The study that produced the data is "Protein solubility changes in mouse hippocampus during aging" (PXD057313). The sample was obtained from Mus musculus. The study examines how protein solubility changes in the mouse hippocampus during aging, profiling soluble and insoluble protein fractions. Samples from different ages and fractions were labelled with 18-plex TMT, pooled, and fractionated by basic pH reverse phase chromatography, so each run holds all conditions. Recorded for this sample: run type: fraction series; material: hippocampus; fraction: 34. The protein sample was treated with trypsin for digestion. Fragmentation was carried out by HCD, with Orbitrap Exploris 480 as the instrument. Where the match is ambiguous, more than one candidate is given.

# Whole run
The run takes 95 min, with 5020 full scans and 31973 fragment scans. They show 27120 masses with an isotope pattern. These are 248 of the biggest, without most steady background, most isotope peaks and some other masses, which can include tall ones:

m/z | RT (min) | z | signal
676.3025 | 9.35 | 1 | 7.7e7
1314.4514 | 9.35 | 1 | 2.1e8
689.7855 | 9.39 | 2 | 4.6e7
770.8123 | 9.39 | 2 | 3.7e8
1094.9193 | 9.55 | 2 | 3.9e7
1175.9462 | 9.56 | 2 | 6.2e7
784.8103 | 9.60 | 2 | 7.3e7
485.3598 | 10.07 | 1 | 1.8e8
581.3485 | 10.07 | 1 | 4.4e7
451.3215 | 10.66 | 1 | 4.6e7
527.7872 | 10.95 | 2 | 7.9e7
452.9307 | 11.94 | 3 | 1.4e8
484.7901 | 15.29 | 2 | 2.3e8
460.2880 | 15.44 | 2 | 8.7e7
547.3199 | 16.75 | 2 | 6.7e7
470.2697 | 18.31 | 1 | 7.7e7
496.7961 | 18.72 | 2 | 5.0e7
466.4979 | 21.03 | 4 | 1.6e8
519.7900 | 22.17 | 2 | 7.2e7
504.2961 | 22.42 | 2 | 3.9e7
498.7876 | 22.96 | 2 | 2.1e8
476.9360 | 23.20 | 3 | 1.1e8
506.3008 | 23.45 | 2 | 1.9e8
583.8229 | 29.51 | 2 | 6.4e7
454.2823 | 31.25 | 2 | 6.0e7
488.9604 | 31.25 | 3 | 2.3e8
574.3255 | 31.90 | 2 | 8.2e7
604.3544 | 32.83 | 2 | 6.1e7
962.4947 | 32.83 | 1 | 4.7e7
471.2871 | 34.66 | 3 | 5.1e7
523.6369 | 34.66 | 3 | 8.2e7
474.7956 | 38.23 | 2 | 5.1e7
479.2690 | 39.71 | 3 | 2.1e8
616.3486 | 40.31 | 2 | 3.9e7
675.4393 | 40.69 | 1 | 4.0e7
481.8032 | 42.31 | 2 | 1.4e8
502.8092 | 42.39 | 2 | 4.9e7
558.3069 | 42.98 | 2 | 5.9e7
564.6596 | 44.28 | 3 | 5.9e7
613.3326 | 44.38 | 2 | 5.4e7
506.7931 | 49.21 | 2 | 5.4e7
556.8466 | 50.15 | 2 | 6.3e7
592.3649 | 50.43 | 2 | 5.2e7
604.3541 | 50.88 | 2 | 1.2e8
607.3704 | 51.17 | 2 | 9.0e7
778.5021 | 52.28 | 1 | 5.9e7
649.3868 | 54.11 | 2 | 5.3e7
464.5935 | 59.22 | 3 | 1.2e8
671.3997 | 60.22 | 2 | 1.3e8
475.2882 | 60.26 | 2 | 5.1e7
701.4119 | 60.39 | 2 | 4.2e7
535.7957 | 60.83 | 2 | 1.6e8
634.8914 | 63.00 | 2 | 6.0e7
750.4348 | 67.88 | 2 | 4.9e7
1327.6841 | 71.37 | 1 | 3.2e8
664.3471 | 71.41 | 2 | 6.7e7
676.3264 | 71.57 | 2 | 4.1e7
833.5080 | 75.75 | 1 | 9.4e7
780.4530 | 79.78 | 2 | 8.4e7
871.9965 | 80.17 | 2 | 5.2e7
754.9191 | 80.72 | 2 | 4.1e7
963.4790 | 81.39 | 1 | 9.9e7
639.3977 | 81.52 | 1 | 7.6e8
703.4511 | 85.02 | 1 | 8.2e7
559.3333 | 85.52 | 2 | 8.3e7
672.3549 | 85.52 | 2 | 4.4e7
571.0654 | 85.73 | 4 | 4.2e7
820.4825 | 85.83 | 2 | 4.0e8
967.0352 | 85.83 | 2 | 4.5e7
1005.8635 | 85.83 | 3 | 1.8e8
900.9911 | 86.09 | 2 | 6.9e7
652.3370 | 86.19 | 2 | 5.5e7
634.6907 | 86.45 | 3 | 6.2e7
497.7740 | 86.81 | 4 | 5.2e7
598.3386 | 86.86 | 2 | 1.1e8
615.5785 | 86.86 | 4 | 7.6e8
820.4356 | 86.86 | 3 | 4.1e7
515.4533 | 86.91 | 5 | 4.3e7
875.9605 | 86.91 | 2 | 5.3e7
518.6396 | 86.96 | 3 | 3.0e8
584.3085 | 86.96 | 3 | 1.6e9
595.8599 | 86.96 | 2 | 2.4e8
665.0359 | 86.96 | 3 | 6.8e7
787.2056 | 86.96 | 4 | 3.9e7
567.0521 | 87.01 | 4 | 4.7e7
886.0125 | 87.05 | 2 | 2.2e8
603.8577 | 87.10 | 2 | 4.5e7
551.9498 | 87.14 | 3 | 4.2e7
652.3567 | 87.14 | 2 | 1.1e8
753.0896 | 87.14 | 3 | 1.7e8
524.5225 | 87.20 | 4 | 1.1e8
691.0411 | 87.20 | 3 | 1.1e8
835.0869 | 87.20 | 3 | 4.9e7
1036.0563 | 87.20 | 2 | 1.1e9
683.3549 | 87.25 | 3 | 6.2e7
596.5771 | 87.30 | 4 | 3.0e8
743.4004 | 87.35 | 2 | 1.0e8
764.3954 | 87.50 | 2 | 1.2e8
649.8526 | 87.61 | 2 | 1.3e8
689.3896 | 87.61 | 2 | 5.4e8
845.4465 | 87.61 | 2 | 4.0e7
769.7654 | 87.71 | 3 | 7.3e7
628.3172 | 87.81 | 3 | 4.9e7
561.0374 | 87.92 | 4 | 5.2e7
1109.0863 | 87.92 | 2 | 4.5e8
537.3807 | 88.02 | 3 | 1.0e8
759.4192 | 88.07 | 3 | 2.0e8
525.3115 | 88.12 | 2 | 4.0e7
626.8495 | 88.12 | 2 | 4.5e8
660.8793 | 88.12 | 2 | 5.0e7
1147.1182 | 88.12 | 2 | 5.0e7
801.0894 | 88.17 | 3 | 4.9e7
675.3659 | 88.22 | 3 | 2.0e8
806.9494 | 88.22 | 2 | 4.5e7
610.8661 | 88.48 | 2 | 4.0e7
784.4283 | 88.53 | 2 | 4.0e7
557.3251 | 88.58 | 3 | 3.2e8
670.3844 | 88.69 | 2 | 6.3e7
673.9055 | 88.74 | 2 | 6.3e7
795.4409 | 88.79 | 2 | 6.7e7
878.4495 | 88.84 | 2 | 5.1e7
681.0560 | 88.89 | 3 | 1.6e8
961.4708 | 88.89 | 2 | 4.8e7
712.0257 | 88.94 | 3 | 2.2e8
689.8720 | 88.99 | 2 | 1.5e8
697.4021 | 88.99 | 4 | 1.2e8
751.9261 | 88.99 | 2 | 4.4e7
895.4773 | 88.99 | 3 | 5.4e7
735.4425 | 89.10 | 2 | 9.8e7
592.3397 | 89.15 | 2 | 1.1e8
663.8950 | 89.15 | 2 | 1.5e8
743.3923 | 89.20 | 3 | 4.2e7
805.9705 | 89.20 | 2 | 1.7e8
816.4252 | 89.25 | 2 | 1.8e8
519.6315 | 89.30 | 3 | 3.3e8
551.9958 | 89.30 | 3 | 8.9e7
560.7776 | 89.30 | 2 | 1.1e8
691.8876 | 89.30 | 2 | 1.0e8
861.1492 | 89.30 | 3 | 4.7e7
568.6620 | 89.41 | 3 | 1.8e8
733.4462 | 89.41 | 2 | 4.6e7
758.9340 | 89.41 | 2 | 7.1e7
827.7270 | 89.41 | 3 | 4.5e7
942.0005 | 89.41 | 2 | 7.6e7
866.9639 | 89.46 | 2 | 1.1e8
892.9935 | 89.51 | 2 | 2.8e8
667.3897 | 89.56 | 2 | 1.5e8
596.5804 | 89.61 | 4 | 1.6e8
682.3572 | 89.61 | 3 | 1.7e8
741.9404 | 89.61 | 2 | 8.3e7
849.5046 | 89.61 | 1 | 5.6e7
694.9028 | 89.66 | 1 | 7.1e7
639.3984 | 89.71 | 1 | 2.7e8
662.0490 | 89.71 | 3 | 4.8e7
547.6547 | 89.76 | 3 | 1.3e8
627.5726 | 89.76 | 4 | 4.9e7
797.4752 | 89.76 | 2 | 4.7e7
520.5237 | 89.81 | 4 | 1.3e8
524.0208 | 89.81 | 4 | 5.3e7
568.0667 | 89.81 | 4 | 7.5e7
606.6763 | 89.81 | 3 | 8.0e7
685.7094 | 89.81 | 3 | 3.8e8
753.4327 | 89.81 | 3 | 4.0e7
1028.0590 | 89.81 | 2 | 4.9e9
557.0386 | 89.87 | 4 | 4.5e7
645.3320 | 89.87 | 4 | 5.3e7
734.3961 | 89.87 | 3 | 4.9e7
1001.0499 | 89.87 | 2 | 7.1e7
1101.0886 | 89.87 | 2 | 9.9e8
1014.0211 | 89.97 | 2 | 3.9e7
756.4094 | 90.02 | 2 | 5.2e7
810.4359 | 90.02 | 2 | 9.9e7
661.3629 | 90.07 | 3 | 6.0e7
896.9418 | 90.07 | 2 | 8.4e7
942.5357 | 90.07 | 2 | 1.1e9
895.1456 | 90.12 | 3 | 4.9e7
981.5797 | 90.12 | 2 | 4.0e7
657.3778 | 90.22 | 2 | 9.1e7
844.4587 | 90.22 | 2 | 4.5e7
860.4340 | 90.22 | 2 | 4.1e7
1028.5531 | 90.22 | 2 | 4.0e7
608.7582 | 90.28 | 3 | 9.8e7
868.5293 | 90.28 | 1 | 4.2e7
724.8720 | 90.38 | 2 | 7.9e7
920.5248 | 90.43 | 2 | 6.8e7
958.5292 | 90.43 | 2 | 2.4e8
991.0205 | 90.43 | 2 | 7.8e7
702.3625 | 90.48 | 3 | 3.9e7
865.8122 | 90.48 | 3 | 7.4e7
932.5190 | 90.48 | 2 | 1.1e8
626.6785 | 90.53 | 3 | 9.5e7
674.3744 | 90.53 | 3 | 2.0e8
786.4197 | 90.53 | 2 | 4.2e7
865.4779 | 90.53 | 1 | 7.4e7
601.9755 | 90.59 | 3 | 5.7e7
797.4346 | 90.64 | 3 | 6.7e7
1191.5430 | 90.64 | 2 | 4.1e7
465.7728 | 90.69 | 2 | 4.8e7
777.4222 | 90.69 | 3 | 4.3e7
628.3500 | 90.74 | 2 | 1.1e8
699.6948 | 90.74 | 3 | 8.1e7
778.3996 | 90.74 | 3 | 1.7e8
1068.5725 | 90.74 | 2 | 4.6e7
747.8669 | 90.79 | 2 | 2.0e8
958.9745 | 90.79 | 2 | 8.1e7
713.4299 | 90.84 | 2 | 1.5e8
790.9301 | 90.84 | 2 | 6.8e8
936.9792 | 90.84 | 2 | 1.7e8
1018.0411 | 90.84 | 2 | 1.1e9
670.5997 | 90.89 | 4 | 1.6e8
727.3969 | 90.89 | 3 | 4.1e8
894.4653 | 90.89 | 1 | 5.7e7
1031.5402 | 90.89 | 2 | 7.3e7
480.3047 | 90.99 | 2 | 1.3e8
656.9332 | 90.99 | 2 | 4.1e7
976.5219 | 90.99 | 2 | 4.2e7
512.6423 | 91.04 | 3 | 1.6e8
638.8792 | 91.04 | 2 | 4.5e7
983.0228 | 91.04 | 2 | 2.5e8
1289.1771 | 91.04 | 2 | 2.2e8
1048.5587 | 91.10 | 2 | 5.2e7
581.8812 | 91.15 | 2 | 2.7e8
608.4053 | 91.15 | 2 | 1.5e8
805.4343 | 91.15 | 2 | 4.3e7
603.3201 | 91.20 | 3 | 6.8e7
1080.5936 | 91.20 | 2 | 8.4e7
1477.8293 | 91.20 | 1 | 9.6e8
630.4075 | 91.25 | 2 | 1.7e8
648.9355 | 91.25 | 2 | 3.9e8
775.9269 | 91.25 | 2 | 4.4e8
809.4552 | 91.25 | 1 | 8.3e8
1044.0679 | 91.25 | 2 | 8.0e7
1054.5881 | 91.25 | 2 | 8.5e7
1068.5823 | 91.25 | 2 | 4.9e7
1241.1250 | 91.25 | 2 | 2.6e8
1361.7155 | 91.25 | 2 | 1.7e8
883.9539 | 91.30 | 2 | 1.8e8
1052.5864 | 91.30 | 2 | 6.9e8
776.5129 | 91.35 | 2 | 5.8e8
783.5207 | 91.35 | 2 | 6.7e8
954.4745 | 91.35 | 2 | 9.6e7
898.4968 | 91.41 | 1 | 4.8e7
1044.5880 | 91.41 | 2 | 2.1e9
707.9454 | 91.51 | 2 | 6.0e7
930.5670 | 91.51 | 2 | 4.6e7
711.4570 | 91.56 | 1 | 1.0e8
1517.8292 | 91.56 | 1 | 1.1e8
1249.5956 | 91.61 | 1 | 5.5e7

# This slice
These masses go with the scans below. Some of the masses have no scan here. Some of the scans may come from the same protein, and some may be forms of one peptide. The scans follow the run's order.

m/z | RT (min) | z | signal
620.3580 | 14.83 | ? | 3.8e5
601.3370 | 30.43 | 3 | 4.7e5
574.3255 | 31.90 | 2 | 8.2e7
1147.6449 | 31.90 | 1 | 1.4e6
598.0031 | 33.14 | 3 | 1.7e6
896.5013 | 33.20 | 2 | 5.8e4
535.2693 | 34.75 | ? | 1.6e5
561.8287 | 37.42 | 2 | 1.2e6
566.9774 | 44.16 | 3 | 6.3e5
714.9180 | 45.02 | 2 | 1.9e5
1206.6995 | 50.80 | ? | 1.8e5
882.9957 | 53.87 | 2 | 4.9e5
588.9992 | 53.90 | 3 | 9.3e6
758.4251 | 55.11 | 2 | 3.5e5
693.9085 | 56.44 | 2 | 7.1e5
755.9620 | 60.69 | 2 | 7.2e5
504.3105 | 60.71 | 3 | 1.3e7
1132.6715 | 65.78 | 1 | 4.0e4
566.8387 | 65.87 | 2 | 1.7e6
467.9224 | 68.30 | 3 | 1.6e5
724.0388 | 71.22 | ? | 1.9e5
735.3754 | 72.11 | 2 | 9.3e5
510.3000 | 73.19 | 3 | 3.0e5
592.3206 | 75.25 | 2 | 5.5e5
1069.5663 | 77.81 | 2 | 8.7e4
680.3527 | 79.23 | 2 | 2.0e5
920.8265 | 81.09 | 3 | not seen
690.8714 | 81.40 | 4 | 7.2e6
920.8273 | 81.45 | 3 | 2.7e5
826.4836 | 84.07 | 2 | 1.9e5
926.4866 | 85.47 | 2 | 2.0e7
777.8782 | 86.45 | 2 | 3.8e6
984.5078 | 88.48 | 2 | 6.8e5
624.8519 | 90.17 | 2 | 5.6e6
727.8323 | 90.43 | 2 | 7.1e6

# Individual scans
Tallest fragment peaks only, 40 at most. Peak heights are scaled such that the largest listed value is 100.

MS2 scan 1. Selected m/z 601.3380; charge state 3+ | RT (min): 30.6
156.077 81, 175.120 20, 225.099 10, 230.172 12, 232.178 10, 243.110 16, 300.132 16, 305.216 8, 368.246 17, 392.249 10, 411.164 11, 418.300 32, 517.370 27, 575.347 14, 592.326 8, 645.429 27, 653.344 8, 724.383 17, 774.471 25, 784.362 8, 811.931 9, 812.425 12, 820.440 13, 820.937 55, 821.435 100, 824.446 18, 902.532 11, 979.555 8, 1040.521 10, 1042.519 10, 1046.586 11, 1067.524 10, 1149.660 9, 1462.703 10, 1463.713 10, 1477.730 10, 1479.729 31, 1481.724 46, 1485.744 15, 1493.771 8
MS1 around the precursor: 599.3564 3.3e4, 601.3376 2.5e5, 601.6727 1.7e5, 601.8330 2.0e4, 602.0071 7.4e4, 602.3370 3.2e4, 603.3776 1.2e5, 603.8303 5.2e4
Leading candidate: (tmtpro)-SSSSAVEDQK(tmtpro)R, 0.90
Annotation: 175.120 -> y(1) | 368.246 -> y(3)(2+) | 979.555 -> y(5) | 1149.660 -> y(7) | 392.249 -> b(1) | 653.344 -> b(4) | 724.383 -> b(5) | 1067.524 -> b(8) | 305.216 -> whole tag

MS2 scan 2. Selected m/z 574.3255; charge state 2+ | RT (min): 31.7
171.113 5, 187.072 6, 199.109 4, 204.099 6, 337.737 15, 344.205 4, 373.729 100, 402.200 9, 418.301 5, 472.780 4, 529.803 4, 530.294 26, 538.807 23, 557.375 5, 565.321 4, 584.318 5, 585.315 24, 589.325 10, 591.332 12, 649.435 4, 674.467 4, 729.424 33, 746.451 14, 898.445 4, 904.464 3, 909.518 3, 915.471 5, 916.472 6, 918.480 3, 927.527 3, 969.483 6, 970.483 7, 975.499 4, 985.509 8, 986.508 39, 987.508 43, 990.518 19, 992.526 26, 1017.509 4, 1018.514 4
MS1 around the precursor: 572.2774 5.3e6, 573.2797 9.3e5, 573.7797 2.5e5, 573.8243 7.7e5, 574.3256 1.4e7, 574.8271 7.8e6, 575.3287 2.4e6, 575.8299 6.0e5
Leading candidate: (tmtpro)-LRGDPTNA, 0.95
Annotation: 204.099 -> y(2) | 402.200 -> y(4) | 418.301 -> b(1) | 746.451 -> b(4) | 373.729 -> b(4)(2+) | 472.780 -> b(6)(2+) | 529.803 -> b(7)(2+) | 187.072 -> y(2)-17 | 557.375 -> b(2)-17 | 729.424 -> b(4)-17 | 927.527 -> b(6)-17 | 565.321 -> precursor-18(2+)

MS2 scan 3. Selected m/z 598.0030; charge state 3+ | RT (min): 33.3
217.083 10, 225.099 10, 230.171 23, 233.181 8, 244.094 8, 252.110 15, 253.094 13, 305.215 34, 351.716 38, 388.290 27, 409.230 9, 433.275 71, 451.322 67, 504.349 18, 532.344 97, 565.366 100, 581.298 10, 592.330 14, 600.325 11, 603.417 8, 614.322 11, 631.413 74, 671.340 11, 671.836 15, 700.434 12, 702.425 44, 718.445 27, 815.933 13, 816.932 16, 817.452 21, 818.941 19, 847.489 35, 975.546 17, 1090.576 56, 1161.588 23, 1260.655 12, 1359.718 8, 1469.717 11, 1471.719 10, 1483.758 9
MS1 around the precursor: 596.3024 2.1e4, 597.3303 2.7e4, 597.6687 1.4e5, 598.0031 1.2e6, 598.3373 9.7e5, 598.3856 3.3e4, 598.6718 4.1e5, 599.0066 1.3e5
Leading candidate: (tmtpro)-QVVSEQDHNK(tmtpro), 0.99
Annotation: 451.322 -> y(1) | 565.366 -> y(2) | 702.425 -> y(3) | 351.716 -> y(3)(2+) | 817.452 -> y(4) | 409.230 -> y(4)(2+) | 1161.588 -> y(7) | 581.298 -> y(7)(2+) | 1260.655 -> y(8) | 1359.718 -> y(9) | 433.275 -> b(1) | 532.344 -> b(2) | 631.413 -> b(3) | 718.445 -> b(4) | 847.489 -> b(5) | 975.546 -> b(6) | 1090.576 -> b(7) | 614.322 -> b(8)(2+) | 671.340 -> b(9)(2+) | 700.434 -> b(4)-18 | 504.349 -> a(2) | 603.417 -> a(3) | 592.330 -> precursor-17(3+) | 217.083 -> int. SE | 225.099 -> int. DH-28 | 244.094 -> int. QD | 252.110 -> int. HN | 253.094 -> int. DH | 305.215 -> whole tag | 671.836 -> b(9)(2+) iso1

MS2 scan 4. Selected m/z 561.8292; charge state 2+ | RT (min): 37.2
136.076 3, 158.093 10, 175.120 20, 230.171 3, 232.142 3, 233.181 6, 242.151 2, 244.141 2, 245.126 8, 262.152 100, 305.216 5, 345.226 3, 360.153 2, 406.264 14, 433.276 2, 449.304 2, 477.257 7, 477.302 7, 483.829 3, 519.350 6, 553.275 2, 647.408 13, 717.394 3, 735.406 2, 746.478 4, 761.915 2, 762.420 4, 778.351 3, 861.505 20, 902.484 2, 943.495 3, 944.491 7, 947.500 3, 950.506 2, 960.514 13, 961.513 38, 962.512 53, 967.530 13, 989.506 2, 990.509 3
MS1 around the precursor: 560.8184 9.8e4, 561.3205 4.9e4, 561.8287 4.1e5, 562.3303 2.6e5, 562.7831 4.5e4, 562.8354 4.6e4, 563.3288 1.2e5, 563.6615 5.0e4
Leading candidate: (tmtpro)-TLQVDSR, 0.99
Annotation: 175.120 -> y(1) | 262.152 -> y(2) | 717.394 -> y(6) | 406.264 -> b(1) | 519.350 -> b(2) | 647.408 -> b(3) | 746.478 -> b(4) | 861.505 -> b(5) | 158.093 -> y(1)-17 | 244.141 -> y(2)-18 | 245.126 -> y(2)-17 | 360.153 -> y(3)-17 | 242.151 -> int. LQ | 305.216 -> whole tag

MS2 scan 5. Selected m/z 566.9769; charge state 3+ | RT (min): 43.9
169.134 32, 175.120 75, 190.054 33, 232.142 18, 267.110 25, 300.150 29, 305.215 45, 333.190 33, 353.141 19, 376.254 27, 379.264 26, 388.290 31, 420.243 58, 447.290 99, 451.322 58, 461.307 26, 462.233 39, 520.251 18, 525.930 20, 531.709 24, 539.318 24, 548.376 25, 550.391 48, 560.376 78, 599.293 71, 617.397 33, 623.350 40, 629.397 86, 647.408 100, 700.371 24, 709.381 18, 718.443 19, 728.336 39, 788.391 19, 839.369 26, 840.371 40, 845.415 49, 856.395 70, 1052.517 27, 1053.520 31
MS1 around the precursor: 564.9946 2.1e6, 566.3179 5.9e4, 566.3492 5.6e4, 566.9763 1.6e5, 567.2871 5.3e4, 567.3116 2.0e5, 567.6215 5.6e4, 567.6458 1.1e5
Leading candidate: (tmtpro)-AALSPVQEHETGR, 0.99
Annotation: 175.120 -> y(1) | 232.142 -> y(2) | 333.190 -> y(3) | 462.233 -> y(4) | 599.293 -> y(5) | 300.150 -> y(5)(2+) | 728.336 -> y(6) | 856.395 -> y(7) | 1052.517 -> y(9) | 376.254 -> b(1) | 447.290 -> b(2) | 560.376 -> b(3) | 647.408 -> b(4) | 839.369 -> y(7)-17 | 629.397 -> b(4)-18 | 267.110 -> int. EH | 305.215 -> whole tag | 1053.520 -> y(9) iso1

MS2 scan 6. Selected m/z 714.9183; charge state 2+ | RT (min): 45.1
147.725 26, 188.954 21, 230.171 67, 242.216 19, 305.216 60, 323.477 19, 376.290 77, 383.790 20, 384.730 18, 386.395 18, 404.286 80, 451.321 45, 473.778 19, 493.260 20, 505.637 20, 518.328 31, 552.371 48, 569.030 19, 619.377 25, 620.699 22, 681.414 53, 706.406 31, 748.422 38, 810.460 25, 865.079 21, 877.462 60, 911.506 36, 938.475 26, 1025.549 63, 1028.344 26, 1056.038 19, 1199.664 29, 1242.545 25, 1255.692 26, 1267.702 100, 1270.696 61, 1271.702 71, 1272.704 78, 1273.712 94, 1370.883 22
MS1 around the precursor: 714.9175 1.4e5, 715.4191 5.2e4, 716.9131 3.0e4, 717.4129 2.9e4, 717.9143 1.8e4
Leading candidate: (tmtpro)-VNTEETK(tmtpro), 0.99
Annotation: 451.321 -> y(1) | 552.371 -> y(2) | 681.414 -> y(3) | 810.460 -> y(4) | 911.506 -> y(5) | 1025.549 -> y(6) | 404.286 -> b(1) | 518.328 -> b(2) | 619.377 -> b(3) | 748.422 -> b(4) | 877.462 -> b(5) | 376.290 -> a(1) | 706.406 -> precursor-17(2+) | 305.216 -> whole tag

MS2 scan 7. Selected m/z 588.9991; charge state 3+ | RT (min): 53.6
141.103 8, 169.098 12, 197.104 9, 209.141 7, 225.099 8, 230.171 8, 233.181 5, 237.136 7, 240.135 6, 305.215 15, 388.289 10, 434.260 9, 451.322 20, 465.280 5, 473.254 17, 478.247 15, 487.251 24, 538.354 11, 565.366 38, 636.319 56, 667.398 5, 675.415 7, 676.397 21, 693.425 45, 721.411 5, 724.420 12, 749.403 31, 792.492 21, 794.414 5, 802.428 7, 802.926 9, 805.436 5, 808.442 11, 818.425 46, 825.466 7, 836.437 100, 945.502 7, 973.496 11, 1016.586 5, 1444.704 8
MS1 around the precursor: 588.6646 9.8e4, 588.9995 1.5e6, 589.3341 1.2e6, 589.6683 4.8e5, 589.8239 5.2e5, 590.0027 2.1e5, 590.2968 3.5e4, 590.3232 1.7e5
Leading candidate: (tmtpro)-ESDLSHVQNK(tmtpro), 0.99
Annotation: 451.322 -> y(1) | 565.366 -> y(2) | 693.425 -> y(3) | 792.492 -> y(4) | 465.280 -> y(5)(2+) | 1016.586 -> y(6) | 434.260 -> b(1) | 636.319 -> b(3) | 749.403 -> b(4) | 836.437 -> b(5) | 973.496 -> b(6) | 487.251 -> b(6)(2+) | 675.415 -> y(3)-18 | 676.397 -> y(3)-17 | 818.425 -> b(5)-18 | 478.247 -> b(6)-18(2+) | 721.411 -> a(4) | 808.442 -> a(5) | 945.502 -> a(6) | 197.104 -> int. SH-28 | 209.141 -> int. HV-28 | 225.099 -> int. SH | 237.136 -> int. HV | 305.215 -> whole tag

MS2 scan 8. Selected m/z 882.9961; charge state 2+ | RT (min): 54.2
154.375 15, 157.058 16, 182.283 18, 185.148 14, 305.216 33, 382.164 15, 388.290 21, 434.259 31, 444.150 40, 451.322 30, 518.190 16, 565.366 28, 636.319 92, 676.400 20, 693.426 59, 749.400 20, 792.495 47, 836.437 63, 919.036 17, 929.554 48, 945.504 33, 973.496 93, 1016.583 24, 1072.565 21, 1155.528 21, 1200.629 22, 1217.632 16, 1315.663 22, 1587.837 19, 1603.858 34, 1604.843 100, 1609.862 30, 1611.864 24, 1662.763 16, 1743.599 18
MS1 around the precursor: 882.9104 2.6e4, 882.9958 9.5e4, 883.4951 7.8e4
Same neutral mass as scan 7, in a different charge state. Shared peaks include scan 7's b(4), b(5), b(6), y(1), y(2), y(3), y(4) and y(6).
Leading candidate: (tmtpro)-ESDLSHVQNK(tmtpro), 0.99
Annotation: 451.322 -> y(1) | 565.366 -> y(2) | 693.426 -> y(3) | 792.495 -> y(4) | 929.554 -> y(5) | 1016.583 -> y(6) | 434.259 -> b(1) | 636.319 -> b(3) | 749.400 -> b(4) | 836.437 -> b(5) | 973.496 -> b(6) | 1072.565 -> b(7) | 1200.629 -> b(8) | 676.400 -> y(3)-17 | 945.504 -> a(6) | 305.216 -> whole tag

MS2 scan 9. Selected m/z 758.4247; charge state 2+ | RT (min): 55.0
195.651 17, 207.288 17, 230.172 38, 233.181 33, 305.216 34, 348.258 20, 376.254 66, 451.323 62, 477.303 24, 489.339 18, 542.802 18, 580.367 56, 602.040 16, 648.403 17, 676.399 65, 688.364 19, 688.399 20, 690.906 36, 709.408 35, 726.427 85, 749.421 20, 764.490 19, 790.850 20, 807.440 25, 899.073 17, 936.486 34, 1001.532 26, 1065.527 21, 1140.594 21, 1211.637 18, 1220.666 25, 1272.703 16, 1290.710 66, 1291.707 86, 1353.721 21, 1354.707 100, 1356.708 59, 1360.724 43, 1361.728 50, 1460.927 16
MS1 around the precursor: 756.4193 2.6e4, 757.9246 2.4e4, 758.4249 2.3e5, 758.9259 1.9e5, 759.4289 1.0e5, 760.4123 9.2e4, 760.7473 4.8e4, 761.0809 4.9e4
Leading candidate: (tmtpro)-ATAQMEEK(tmtpro), 0.99
Annotation: 451.323 -> y(1) | 580.367 -> y(2) | 709.408 -> y(3) | 1140.594 -> y(7) | 376.254 -> b(1) | 477.303 -> b(2) | 676.399 -> b(4) | 807.440 -> b(5) | 936.486 -> b(6) | 1065.527 -> b(7) | 348.258 -> a(1) | 648.403 -> a(4) | 749.421 -> precursor-18(2+) | 305.216 -> whole tag

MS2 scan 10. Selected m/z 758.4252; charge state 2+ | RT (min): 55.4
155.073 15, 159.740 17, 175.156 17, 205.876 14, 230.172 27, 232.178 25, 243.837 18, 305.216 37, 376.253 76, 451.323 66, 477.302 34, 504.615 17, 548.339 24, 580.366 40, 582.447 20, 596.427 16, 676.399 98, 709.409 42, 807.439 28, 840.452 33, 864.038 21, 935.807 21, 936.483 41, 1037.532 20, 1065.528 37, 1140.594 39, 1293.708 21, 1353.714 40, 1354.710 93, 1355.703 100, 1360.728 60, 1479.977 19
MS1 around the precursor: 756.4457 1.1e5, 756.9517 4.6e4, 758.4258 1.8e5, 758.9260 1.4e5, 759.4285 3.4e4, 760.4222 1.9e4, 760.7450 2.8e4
Same precursor as scan 9 and at about the same time. Recurring here: that scan's b(4), b(5), b(6), b(7), y(1), y(2), y(3) and y(7).
Leading candidate: (tmtpro)-ATAQMEEK(tmtpro), 0.99
Annotation: 451.323 -> y(1) | 580.366 -> y(2) | 709.409 -> y(3) | 840.452 -> y(4) | 1140.594 -> y(7) | 376.253 -> b(1) | 477.302 -> b(2) | 548.339 -> b(3) | 676.399 -> b(4) | 807.439 -> b(5) | 936.483 -> b(6) | 1065.528 -> b(7) | 1037.532 -> a(7) | 305.216 -> whole tag

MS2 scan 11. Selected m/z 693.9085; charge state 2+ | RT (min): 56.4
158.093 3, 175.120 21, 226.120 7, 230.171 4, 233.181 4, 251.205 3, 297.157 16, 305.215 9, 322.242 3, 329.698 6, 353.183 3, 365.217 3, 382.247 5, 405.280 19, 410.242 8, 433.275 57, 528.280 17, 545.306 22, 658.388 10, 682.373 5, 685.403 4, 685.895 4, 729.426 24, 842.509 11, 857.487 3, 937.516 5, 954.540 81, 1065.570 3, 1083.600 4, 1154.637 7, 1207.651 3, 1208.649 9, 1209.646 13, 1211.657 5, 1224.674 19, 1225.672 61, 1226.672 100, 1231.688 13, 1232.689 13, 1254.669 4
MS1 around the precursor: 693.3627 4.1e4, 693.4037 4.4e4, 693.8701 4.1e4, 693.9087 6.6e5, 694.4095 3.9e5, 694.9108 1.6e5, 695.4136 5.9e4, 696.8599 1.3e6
Leading candidate: (tmtpro)-QPQAIPSSVR, 0.99
Annotation: 175.120 -> y(1) | 545.306 -> y(5) | 329.698 -> y(6)(2+) | 365.217 -> y(7)(2+) | 857.487 -> y(8) | 954.540 -> y(9) | 433.275 -> b(1) | 658.388 -> b(3) | 729.426 -> b(4) | 842.509 -> b(5) | 158.093 -> y(1)-17 | 528.280 -> y(5)-17 | 937.516 -> y(9)-17 | 405.280 -> a(1) | 226.120 -> int. PQ | 297.157 -> int. PQA | 410.242 -> int. PQAI | 305.215 -> whole tag

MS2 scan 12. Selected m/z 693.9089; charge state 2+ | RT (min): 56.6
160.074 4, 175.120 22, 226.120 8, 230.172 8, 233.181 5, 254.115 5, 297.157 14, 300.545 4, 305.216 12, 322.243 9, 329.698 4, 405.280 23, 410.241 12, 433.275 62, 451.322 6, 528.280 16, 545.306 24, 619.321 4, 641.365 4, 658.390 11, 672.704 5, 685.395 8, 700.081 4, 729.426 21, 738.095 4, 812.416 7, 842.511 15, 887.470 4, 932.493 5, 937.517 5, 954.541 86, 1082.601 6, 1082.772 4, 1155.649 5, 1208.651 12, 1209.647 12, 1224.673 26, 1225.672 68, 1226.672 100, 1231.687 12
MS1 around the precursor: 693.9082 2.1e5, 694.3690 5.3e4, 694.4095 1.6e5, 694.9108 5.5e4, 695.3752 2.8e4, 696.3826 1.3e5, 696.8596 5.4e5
Same precursor as scan 11 and at about the same time. Recurring here: that scan's b(1), b(3), b(4), b(5), y(1), y(5), y(6)(2+) and y(9).
Leading candidate: (tmtpro)-QPQAIPSSVR, 0.99
Annotation: 175.120 -> y(1) | 545.306 -> y(5) | 329.698 -> y(6)(2+) | 954.541 -> y(9) | 433.275 -> b(1) | 658.390 -> b(3) | 729.426 -> b(4) | 842.511 -> b(5) | 528.280 -> y(5)-17 | 937.517 -> y(9)-17 | 641.365 -> b(3)-17 | 405.280 -> a(1) | 685.395 -> precursor-17(2+) | 226.120 -> int. PQ | 297.157 -> int. PQA | 410.241 -> int. PQAI | 305.216 -> whole tag

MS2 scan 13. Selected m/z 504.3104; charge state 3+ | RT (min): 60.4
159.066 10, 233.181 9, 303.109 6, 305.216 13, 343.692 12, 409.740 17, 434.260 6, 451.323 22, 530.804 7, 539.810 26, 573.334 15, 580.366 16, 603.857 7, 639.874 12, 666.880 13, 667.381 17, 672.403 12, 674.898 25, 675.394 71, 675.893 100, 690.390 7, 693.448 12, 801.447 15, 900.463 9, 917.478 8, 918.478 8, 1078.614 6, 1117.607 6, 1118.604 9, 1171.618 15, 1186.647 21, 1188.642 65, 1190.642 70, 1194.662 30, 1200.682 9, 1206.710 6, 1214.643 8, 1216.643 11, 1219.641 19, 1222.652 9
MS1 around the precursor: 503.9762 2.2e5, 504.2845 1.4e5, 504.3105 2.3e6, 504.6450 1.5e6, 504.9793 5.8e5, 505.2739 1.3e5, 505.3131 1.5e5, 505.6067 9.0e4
Leading candidate: (tmtpro)-ERVELEK(tmtpro), 0.95
Annotation: 451.323 -> y(1) | 580.366 -> y(2) | 693.448 -> y(3) | 434.260 -> b(1) | 409.740 -> b(4)(2+) | 530.804 -> b(6)(2+) | 573.334 -> b(2)-17 | 672.403 -> b(3)-17 | 801.447 -> b(4)-17 | 305.216 -> whole tag

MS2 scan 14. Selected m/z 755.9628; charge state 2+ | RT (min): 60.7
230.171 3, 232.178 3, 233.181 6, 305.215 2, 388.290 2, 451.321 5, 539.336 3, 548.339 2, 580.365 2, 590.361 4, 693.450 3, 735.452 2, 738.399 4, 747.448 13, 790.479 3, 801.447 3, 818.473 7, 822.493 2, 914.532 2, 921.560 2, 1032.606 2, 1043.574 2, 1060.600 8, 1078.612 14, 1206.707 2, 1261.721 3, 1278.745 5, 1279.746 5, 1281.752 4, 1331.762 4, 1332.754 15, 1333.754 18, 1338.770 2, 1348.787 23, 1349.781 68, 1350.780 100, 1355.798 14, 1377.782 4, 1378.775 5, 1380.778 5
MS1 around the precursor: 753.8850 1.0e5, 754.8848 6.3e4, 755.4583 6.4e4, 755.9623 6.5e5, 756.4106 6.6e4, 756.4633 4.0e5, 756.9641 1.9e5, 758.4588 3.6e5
The same neutral mass as scan 13, at another charge and at about the same time. Recurring here: that scan's y(1), y(2) and y(3).
Leading candidate: (tmtpro)-ERVELEK(tmtpro), 0.99
Annotation: 451.321 -> y(1) | 580.365 -> y(2) | 693.450 -> y(3) | 822.493 -> y(4) | 921.560 -> y(5) | 539.336 -> y(6)(2+) | 590.361 -> b(2) | 818.473 -> b(4) | 1060.600 -> b(6) | 801.447 -> b(4)-17 | 914.532 -> b(5)-17 | 1043.574 -> b(6)-17 | 790.479 -> a(4) | 1032.606 -> a(6) | 747.448 -> precursor-17(2+) | 305.215 -> whole tag

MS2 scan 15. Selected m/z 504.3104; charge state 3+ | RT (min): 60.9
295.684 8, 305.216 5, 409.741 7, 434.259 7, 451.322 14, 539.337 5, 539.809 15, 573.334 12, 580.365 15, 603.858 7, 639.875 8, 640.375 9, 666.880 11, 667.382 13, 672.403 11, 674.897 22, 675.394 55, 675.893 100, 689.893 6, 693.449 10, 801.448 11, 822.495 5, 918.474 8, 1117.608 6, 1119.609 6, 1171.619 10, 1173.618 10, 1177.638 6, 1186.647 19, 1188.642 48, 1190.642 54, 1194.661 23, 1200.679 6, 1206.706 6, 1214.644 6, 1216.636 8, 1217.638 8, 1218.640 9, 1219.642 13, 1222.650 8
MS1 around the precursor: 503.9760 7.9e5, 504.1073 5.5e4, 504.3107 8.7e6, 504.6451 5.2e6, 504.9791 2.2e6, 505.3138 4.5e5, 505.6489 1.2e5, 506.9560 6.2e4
Same precursor as scan 13. The peaks in common include scan 13's b(1), b(4)(2+), y(1), y(2) and y(3).
Leading candidate: (tmtpro)-ERVELEK(tmtpro), 0.99
Annotation: 451.322 -> y(1) | 580.365 -> y(2) | 693.449 -> y(3) | 822.495 -> y(4) | 539.337 -> y(6)(2+) | 434.259 -> b(1) | 295.684 -> b(2)(2+) | 409.741 -> b(4)(2+) | 573.334 -> b(2)-17 | 672.403 -> b(3)-17 | 801.448 -> b(4)-17 | 305.216 -> whole tag

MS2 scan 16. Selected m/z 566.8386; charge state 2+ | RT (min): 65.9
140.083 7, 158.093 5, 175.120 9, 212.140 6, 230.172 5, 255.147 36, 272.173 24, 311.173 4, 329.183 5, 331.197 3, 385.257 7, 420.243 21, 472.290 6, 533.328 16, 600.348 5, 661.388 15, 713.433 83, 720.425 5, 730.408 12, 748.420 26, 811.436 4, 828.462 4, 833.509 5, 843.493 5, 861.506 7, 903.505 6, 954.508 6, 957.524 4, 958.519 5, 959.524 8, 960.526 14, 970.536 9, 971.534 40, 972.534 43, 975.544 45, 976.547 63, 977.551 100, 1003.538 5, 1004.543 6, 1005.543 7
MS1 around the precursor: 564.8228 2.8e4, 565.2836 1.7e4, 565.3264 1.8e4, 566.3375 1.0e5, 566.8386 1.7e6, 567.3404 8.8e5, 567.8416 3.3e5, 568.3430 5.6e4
Leading candidate: (tmtpro)-DIQSLPR, 0.99
Annotation: 175.120 -> y(1) | 272.173 -> y(2) | 385.257 -> y(3) | 472.290 -> y(4) | 600.348 -> y(5) | 713.433 -> y(6) | 420.243 -> b(1) | 533.328 -> b(2) | 661.388 -> b(3) | 748.420 -> b(4) | 861.506 -> b(5) | 158.093 -> y(1)-17 | 255.147 -> y(2)-17 | 730.408 -> b(4)-18 | 843.493 -> b(5)-18 | 720.425 -> a(4) | 833.509 -> a(5) | 311.173 -> int. IQS-18 | 329.183 -> int. IQS

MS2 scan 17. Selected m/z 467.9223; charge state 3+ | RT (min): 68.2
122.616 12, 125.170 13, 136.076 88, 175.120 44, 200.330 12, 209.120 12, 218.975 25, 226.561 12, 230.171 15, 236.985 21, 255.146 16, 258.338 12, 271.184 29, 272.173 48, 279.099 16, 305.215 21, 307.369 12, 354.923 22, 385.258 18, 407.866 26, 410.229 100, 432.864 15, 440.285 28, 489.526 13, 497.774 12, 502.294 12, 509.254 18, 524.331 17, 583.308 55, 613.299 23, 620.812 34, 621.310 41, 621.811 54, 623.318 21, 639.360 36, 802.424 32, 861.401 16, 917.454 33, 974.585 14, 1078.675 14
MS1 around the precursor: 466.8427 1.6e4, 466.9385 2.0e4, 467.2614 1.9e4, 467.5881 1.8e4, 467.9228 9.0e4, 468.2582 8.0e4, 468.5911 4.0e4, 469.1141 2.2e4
Leading candidate: (tmtpro)-YDYDRLPR, 0.99
Annotation: 175.120 -> y(1) | 272.173 -> y(2) | 385.258 -> y(3) | 271.184 -> y(4)(2+) | 410.229 -> y(6)(2+) | 583.308 -> b(2) | 861.401 -> b(4) | 509.254 -> b(5)(2+) | 255.146 -> y(2)-17 | 524.331 -> y(4)-17 | 639.360 -> y(5)-17 | 802.424 -> y(6)-17 | 917.454 -> y(7)-17 | 440.285 -> a(1) | 279.099 -> int. DY | 136.076 -> immonium Y | 305.215 -> whole tag

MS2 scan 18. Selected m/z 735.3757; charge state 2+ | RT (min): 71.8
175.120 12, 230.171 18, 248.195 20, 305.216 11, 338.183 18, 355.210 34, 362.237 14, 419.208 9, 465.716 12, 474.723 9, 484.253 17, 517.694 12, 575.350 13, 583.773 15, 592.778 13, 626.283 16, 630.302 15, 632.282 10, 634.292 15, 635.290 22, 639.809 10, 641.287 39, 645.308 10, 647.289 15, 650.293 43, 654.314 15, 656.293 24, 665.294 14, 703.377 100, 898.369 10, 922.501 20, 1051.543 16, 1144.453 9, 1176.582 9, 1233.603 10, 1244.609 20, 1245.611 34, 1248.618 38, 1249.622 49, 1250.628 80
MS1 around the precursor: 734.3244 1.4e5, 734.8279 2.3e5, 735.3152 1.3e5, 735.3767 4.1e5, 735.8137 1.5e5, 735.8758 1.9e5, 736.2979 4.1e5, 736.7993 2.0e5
Leading candidate: (tmtpro)-GVNFAEEPM(ox)R, 0.90
Annotation: 175.120 -> y(1) | 419.208 -> y(3) | 362.237 -> b(1) | 575.350 -> b(3) | 922.501 -> b(6) | 1051.543 -> b(7) | 355.210 -> y(3)-64 | 484.253 -> y(4)-64 | 703.377 -> precursor-64(2+) | 305.216 -> whole tag

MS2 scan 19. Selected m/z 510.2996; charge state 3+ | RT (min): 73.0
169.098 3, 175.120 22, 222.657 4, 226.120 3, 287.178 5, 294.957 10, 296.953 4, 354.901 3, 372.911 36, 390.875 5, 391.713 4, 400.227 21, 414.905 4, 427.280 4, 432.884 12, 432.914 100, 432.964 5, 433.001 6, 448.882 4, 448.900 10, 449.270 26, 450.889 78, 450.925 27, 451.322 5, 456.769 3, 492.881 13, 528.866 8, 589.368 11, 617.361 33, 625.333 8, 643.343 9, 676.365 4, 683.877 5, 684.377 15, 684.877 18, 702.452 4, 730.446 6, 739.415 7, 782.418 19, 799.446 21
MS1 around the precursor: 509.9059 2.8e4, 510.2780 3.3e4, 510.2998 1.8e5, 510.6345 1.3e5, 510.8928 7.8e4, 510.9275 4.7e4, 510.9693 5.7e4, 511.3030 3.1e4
Leading candidate: (tmtpro)-SGPALPEELRR, 0.99
Annotation: 175.120 -> y(1) | 222.657 -> y(3)(2+) | 287.178 -> y(4)(2+) | 799.446 -> y(6) | 400.227 -> y(6)(2+) | 456.769 -> y(7)(2+) | 449.270 -> b(2) | 617.361 -> b(4) | 730.446 -> b(5) | 427.280 -> y(3)-17 | 684.377 -> y(5)-18 | 782.418 -> y(6)-17 | 391.713 -> y(6)-17(2+) | 589.368 -> a(4) | 702.452 -> a(5) | 226.120 -> int. GPA | 625.333 -> int. PEELR

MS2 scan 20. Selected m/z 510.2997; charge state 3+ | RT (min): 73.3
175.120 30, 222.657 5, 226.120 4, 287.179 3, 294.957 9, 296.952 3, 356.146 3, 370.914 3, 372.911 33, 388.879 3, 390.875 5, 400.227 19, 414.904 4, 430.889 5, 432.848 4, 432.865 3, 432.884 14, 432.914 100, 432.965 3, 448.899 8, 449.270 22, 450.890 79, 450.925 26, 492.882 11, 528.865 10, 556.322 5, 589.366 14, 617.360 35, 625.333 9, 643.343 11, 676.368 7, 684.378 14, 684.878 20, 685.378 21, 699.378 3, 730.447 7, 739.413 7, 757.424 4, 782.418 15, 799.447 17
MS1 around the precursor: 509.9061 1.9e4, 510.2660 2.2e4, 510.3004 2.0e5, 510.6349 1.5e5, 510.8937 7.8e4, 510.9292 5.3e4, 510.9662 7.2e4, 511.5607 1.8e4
Same precursor as scan 19 and at about the same time. The peaks in common include that scan's b(2), b(4), b(5), y(1), y(3)(2+), y(4)(2+), y(6) and y(6)(2+).
Leading candidate: (tmtpro)-SGPALPEELRR, 0.99
Annotation: 175.120 -> y(1) | 222.657 -> y(3)(2+) | 287.179 -> y(4)(2+) | 799.447 -> y(6) | 400.227 -> y(6)(2+) | 449.270 -> b(2) | 617.360 -> b(4) | 730.447 -> b(5) | 556.322 -> y(4)-17 | 684.378 -> y(5)-18 | 782.418 -> y(6)-17 | 589.366 -> a(4) | 226.120 -> int. GPA | 356.146 -> int. PEE | 625.333 -> int. PEELR

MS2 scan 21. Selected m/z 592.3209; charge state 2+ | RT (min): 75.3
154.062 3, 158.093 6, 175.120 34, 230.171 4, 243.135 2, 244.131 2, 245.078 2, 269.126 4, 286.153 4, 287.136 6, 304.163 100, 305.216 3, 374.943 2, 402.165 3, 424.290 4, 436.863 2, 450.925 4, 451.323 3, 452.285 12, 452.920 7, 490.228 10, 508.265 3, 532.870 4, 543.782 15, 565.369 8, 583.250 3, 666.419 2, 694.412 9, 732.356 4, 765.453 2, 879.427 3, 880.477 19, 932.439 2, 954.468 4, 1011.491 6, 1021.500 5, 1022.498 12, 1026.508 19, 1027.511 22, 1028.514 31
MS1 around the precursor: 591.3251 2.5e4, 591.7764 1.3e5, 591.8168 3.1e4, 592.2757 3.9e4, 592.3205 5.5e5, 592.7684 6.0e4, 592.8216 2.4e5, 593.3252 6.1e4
Leading candidate: (tmtpro)-FLEADER, 0.99
Annotation: 175.120 -> y(1) | 304.163 -> y(2) | 490.228 -> y(4) | 732.356 -> y(6) | 452.285 -> b(1) | 565.369 -> b(2) | 694.412 -> b(3) | 765.453 -> b(4) | 880.477 -> b(5) | 158.093 -> y(1)-17 | 286.153 -> y(2)-18 | 287.136 -> y(2)-17 | 402.165 -> y(3)-17 | 424.290 -> a(1) | 666.419 -> a(3) | 243.135 -> int. LE | 245.078 -> int. DE | 305.216 -> whole tag

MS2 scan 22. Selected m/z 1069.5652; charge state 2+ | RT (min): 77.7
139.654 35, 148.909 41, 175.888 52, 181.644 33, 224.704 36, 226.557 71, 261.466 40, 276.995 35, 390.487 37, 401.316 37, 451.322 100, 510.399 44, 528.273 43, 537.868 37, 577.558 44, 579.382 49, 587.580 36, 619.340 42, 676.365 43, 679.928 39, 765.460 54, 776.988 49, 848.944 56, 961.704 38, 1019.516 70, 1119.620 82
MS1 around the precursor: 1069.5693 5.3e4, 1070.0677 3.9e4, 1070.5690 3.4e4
Leading candidate: (tmtpro)-GQEGQQSPEQWQK(tmtpro), 0.99
Annotation: 451.322 -> y(1) | 579.382 -> y(2) | 765.460 -> y(3) | 1119.620 -> y(6) | 619.340 -> b(3) | 676.365 -> b(4) | 1019.516 -> b(7)

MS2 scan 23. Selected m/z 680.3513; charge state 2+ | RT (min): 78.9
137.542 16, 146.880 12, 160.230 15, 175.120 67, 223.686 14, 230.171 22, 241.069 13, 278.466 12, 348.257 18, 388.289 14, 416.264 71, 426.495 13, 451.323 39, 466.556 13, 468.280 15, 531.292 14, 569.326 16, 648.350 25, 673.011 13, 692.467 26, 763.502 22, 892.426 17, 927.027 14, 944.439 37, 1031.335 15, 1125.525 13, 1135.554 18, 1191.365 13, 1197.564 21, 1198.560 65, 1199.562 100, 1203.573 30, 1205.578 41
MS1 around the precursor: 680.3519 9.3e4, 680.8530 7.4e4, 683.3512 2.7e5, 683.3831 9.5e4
Leading candidate: (tmtpro)-YTMEDIQR, 0.98
Annotation: 175.120 -> y(1) | 416.264 -> y(3) | 531.292 -> y(4) | 892.426 -> y(7) | 468.280 -> b(1) | 569.326 -> b(2) | 944.439 -> b(5)

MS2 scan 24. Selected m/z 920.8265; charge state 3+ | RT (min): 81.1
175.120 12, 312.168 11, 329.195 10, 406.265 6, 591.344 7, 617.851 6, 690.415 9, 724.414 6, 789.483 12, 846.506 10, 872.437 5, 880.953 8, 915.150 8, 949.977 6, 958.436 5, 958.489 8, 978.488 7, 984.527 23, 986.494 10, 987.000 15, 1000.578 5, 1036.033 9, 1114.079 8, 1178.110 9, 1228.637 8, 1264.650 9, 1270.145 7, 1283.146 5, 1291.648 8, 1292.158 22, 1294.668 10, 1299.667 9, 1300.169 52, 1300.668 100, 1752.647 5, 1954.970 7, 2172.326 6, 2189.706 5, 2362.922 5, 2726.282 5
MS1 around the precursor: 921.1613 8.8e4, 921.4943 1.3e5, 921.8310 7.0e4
Leading candidate: (tmtpro)-TQGVVGPGPHEEQRPYPQGLPGR, 0.99
Annotation: 175.120 -> y(1) | 329.195 -> y(3) | 724.414 -> y(7) | 984.527 -> y(9) | 880.953 -> y(15)(2+) | 986.494 -> y(18)(2+) | 1036.033 -> y(19)(2+) | 1114.079 -> y(21)(2+) | 1178.110 -> y(22)(2+) | 406.265 -> b(1) | 591.344 -> b(3) | 690.415 -> b(4) | 789.483 -> b(5) | 846.506 -> b(6) | 1000.578 -> b(8) | 617.851 -> b(10)(2+) | 312.168 -> y(3)-17 | 872.437 -> y(15)-17(2+) | 1954.970 -> y(18)-17 | 915.150 -> precursor-17(3+) | 987.000 -> y(18)(2+) iso1

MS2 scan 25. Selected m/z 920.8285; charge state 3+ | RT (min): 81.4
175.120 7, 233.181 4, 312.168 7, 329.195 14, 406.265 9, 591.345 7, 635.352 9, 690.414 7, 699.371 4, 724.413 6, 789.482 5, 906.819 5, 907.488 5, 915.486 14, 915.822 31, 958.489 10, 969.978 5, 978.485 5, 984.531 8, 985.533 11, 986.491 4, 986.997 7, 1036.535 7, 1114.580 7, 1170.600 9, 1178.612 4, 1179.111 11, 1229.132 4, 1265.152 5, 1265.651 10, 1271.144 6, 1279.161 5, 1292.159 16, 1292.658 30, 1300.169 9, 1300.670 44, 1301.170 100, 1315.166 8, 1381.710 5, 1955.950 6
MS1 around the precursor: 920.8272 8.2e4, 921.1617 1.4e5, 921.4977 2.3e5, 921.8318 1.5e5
The same precursor as scan 24 and at about the same time. Recurring here: that scan's b(3), b(4), b(5), y(1), y(3), y(7), y(9) and y(18)(2+).
Leading candidate: (tmtpro)-TQGVVGPGPHEEQRPYPQGLPGR, 0.90
Annotation: 175.120 -> y(1) | 329.195 -> y(3) | 724.413 -> y(7) | 984.531 -> y(9) | 699.371 -> y(12)(2+) | 986.491 -> y(18)(2+) | 406.265 -> b(1) | 591.345 -> b(3) | 690.414 -> b(4) | 789.482 -> b(5) | 312.168 -> y(3)-17 | 986.997 -> y(18)(2+) iso1

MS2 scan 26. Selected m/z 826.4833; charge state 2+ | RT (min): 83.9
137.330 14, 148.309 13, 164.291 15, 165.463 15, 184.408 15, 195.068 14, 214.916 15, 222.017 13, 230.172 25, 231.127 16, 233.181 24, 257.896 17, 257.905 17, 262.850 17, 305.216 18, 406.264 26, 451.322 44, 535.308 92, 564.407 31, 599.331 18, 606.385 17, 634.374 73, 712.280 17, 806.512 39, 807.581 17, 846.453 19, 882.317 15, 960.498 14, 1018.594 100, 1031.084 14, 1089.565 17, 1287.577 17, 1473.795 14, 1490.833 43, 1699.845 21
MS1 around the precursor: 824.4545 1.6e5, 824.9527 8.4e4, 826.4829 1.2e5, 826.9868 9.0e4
Leading candidate: (tmtpro)-TEVPDNQLK(tmtpro), 0.99
Annotation: 451.322 -> y(1) | 564.407 -> y(2) | 806.512 -> y(4) | 1018.594 -> y(6) | 406.264 -> b(1) | 535.308 -> b(2) | 634.374 -> b(3) | 846.453 -> b(5) | 960.498 -> b(6) | 606.385 -> a(3) | 305.216 -> whole tag

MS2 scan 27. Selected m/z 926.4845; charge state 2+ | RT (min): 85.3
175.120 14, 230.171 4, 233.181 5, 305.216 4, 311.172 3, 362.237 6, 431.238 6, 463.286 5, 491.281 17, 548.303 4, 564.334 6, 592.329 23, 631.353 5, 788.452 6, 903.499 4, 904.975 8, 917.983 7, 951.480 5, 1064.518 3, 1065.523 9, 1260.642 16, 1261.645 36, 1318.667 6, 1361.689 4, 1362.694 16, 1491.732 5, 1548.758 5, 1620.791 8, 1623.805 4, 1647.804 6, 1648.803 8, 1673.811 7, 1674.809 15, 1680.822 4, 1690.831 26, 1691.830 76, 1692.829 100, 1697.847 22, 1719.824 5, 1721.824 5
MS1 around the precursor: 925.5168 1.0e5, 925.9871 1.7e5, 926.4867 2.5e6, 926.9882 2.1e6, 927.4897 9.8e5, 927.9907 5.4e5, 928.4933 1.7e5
Leading candidate: (tmtpro)-GETPVNSTMSIGQAR, 0.99
Annotation: 175.120 -> y(1) | 431.238 -> y(4) | 631.353 -> y(6) | 1064.518 -> y(10) | 1260.642 -> y(12) | 1361.689 -> y(13) | 362.237 -> b(1) | 491.281 -> b(2) | 592.329 -> b(3) | 788.452 -> b(5) | 463.286 -> a(2) | 564.334 -> a(3) | 311.172 -> int. PVN | 305.216 -> whole tag

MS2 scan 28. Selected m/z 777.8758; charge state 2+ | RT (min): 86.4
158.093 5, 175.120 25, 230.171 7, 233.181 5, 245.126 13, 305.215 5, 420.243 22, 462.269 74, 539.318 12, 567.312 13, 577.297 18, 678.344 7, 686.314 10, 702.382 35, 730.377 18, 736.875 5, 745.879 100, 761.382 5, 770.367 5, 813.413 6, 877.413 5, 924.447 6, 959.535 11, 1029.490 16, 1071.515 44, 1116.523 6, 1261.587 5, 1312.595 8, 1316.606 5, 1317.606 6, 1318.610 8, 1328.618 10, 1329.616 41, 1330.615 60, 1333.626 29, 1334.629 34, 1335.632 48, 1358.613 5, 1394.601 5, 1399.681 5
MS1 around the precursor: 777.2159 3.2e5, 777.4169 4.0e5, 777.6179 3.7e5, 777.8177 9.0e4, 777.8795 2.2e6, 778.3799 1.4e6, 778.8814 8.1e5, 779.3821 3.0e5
Leading candidate: (tmtpro)-DFYM(ox)TDSISR, 0.99
Annotation: 175.120 -> y(1) | 462.269 -> y(4) | 577.297 -> y(5) | 678.344 -> y(6) | 420.243 -> b(1) | 567.312 -> b(2) | 730.377 -> b(3) | 877.413 -> b(4) | 158.093 -> y(1)-17 | 245.126 -> y(2)-17 | 761.382 -> y(7)-64 | 924.447 -> y(8)-64 | 1071.515 -> y(9)-64 | 813.413 -> b(4)-64 | 1029.490 -> b(6)-64 | 1116.523 -> b(7)-64 | 539.318 -> a(2) | 702.382 -> a(3) | 745.879 -> precursor-64(2+) | 305.215 -> whole tag

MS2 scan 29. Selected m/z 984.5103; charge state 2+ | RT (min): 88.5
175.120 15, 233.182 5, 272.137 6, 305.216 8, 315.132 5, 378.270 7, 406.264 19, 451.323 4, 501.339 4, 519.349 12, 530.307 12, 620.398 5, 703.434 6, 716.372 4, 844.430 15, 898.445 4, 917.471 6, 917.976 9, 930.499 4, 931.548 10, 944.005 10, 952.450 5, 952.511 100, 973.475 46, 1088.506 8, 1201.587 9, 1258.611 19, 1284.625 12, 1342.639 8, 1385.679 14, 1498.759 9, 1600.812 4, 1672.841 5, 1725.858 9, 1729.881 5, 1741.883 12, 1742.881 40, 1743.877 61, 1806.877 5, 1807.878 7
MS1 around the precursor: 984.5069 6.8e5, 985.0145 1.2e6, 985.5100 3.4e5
Leading candidate: (tmtpro)-TITM(ox)LDEQGEQLNR, 0.99
Annotation: 175.120 -> y(1) | 530.307 -> y(4) | 716.372 -> y(6) | 844.430 -> y(7) | 973.475 -> y(8) | 1088.506 -> y(9) | 1201.587 -> y(10) | 406.264 -> b(1) | 519.349 -> b(2) | 620.398 -> b(3) | 272.137 -> y(2)-17 | 1284.625 -> y(11)-64 | 1385.679 -> y(12)-64 | 1498.759 -> y(13)-64 | 501.339 -> b(2)-18 | 703.434 -> b(4)-64 | 931.548 -> b(6)-64 | 378.270 -> a(1) | 952.511 -> precursor-64(2+) | 315.132 -> int. EQG | 305.216 -> whole tag

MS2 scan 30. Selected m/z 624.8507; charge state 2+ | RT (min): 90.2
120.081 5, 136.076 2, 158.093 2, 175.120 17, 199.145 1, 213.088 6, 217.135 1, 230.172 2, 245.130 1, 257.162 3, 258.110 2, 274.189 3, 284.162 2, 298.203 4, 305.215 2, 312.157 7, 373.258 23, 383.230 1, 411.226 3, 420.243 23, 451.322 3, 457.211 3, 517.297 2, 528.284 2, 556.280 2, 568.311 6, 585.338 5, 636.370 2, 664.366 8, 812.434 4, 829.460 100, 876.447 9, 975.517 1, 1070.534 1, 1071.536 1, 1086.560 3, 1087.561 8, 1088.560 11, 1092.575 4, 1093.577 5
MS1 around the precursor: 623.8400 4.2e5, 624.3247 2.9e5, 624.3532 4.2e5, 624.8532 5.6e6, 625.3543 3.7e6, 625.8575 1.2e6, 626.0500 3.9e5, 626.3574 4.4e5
Leading candidate: (tmtpro)-DPFPDVVR, 0.99
Annotation: 175.120 -> y(1) | 274.189 -> y(2) | 373.258 -> y(3) | 585.338 -> y(5) | 829.460 -> y(7) | 420.243 -> b(1) | 517.297 -> b(2) | 664.366 -> b(3) | 876.447 -> b(5) | 975.517 -> b(6) | 158.093 -> y(1)-17 | 257.162 -> y(2)-17 | 568.311 -> y(5)-17 | 812.434 -> y(7)-17 | 636.370 -> a(3) | 199.145 -> int. VV | 213.088 -> int. PD | 217.135 -> int. PF-28 | 245.130 -> int. PF | 312.157 -> int. PDV | 411.226 -> int. PDVV | 457.211 -> int. PFPD | 556.280 -> int. PFPDV | 120.081 -> immonium F | 305.215 -> whole tag

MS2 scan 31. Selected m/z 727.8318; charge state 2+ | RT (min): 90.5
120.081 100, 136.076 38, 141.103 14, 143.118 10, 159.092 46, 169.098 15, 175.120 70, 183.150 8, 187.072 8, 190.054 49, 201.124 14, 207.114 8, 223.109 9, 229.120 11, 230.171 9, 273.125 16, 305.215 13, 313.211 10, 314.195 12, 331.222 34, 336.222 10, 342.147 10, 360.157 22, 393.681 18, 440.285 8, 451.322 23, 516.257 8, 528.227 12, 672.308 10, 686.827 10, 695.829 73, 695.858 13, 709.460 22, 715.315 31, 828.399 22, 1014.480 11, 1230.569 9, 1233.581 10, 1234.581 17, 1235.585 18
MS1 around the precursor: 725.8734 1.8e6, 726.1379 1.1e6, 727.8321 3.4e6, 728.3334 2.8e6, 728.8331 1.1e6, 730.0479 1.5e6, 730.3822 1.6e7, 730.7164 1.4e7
Leading candidate: (ac)-M(ox)FSWLGNDDRR, 0.90
Annotation: 175.120 -> y(1) | 331.222 -> y(2) | 516.257 -> y(8)(2+) | 190.054 -> b(1) | 313.211 -> y(2)-18 | 314.195 -> y(2)-17 | 715.315 -> y(6)-17 | 828.399 -> y(7)-17 | 1014.480 -> y(8)-17 | 273.125 -> b(2)-64 | 360.157 -> b(3)-64 | 695.829 -> precursor-64(2+) | 120.081 -> immonium F | 159.092 -> immonium W

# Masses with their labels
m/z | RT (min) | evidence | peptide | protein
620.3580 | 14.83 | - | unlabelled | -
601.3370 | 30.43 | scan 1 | (tmtpro)-SSSSAVEDQK(tmtpro)R | Bsn
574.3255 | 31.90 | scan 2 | (tmtpro)-LRGDPTNA | Hk1
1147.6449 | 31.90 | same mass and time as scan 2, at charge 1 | (tmtpro)-LRGDPTNA | Hk1
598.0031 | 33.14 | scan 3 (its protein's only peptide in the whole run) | (tmtpro)-QVVSEQDHNK(tmtpro) | Osbpl6 (rests on one peptide)
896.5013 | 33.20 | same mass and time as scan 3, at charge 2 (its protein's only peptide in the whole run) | (tmtpro)-QVVSEQDHNK(tmtpro) | Osbpl6 (rests on one peptide)
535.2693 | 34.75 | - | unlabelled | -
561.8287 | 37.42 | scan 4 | (tmtpro)-TLQVDSR | Bsn
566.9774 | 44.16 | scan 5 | (tmtpro)-AALSPVQEHETGR | Mast1
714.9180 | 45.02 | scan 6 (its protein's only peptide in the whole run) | (tmtpro)-VNTEETK(tmtpro) | Zhx3 (rests on one peptide)
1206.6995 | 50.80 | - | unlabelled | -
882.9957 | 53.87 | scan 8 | (tmtpro)-ESDLSHVQNK(tmtpro) | Hnrnpr
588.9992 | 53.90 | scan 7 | (tmtpro)-ESDLSHVQNK(tmtpro) | Hnrnpr
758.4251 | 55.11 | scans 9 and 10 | (tmtpro)-ATAQMEEK(tmtpro) | Mast1
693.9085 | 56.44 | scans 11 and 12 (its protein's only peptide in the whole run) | (tmtpro)-QPQAIPSSVR | Hivep2 (rests on one peptide)
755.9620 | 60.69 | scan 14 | (tmtpro)-ERVELEK(tmtpro) | Bsn
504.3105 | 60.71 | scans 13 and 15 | (tmtpro)-ERVELEK(tmtpro) | Bsn
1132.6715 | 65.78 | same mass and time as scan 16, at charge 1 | (tmtpro)-DIQSLPR | Ehd3 (or a close relative)
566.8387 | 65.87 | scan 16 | (tmtpro)-DIQSLPR | Ehd3 (or a close relative)
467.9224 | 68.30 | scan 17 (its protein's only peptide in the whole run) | (tmtpro)-YDYDRLPR | Pphln1 (rests on one peptide)
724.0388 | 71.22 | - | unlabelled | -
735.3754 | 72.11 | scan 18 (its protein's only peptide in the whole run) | (tmtpro)-GVNFAEEPM(ox)R | Prkar2b (rests on one peptide)
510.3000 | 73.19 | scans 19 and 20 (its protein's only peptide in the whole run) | (tmtpro)-SGPALPEELRR | Radil (rests on one peptide)
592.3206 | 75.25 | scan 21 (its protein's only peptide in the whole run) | (tmtpro)-FLEADER | Rabggta (rests on one peptide)
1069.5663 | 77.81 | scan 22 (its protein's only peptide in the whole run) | (tmtpro)-GQEGQQSPEQWQK(tmtpro) | Kcnt2 (rests on one peptide)
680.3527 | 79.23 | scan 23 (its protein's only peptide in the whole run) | (tmtpro)-YTMEDIQR | Dapk1 (rests on one peptide)
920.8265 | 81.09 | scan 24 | (tmtpro)-TQGVVGPGPHEEQRPYPQGLPGR | Bsn
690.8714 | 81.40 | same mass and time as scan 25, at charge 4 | (tmtpro)-TQGVVGPGPHEEQRPYPQGLPGR | Bsn
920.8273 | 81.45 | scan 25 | (tmtpro)-TQGVVGPGPHEEQRPYPQGLPGR | Bsn
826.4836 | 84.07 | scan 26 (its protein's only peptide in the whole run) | (tmtpro)-TEVPDNQLK(tmtpro) | Unc79 (rests on one peptide)
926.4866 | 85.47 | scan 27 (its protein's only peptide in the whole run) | (tmtpro)-GETPVNSTMSIGQAR | Gng3 (rests on one peptide)
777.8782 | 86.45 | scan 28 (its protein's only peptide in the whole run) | (tmtpro)-DFYM(ox)TDSISR | Ndufs1 (rests on one peptide)
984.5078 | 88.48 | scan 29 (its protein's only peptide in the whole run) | (tmtpro)-TITM(ox)LDEQGEQLNR | Snap23 (rests on one peptide)
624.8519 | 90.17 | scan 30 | (tmtpro)-DPFPDVVR | Mast1
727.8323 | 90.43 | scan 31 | (ac)-M(ox)FSWLGNDDRR | Ehd3

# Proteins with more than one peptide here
- Scans 1, 4, 13, 14, 15, 24 and 25: 4 peptides of Protein bassoon (Bsn, O88737). These scans cover residues 125-131, 765-775, 1962-1984 and 2386-2392 of its 3942 residues.
- Scans 5, 9, 10 and 30: 3 peptides of Microtubule-associated serine/threonine-protein kinase 1 (Mast1, Q9R1L5). These scans cover residues 189-196, 333-340 and 1411-1423 of its 1570 residues.
- Scans 16 and 31: 2 peptides of EH domain-containing protein 3 (Ehd3, Q9QXY6). These scans cover residues 1-11 and 281-287 of its 535 residues. 1 of the peptides could also come from a close relative.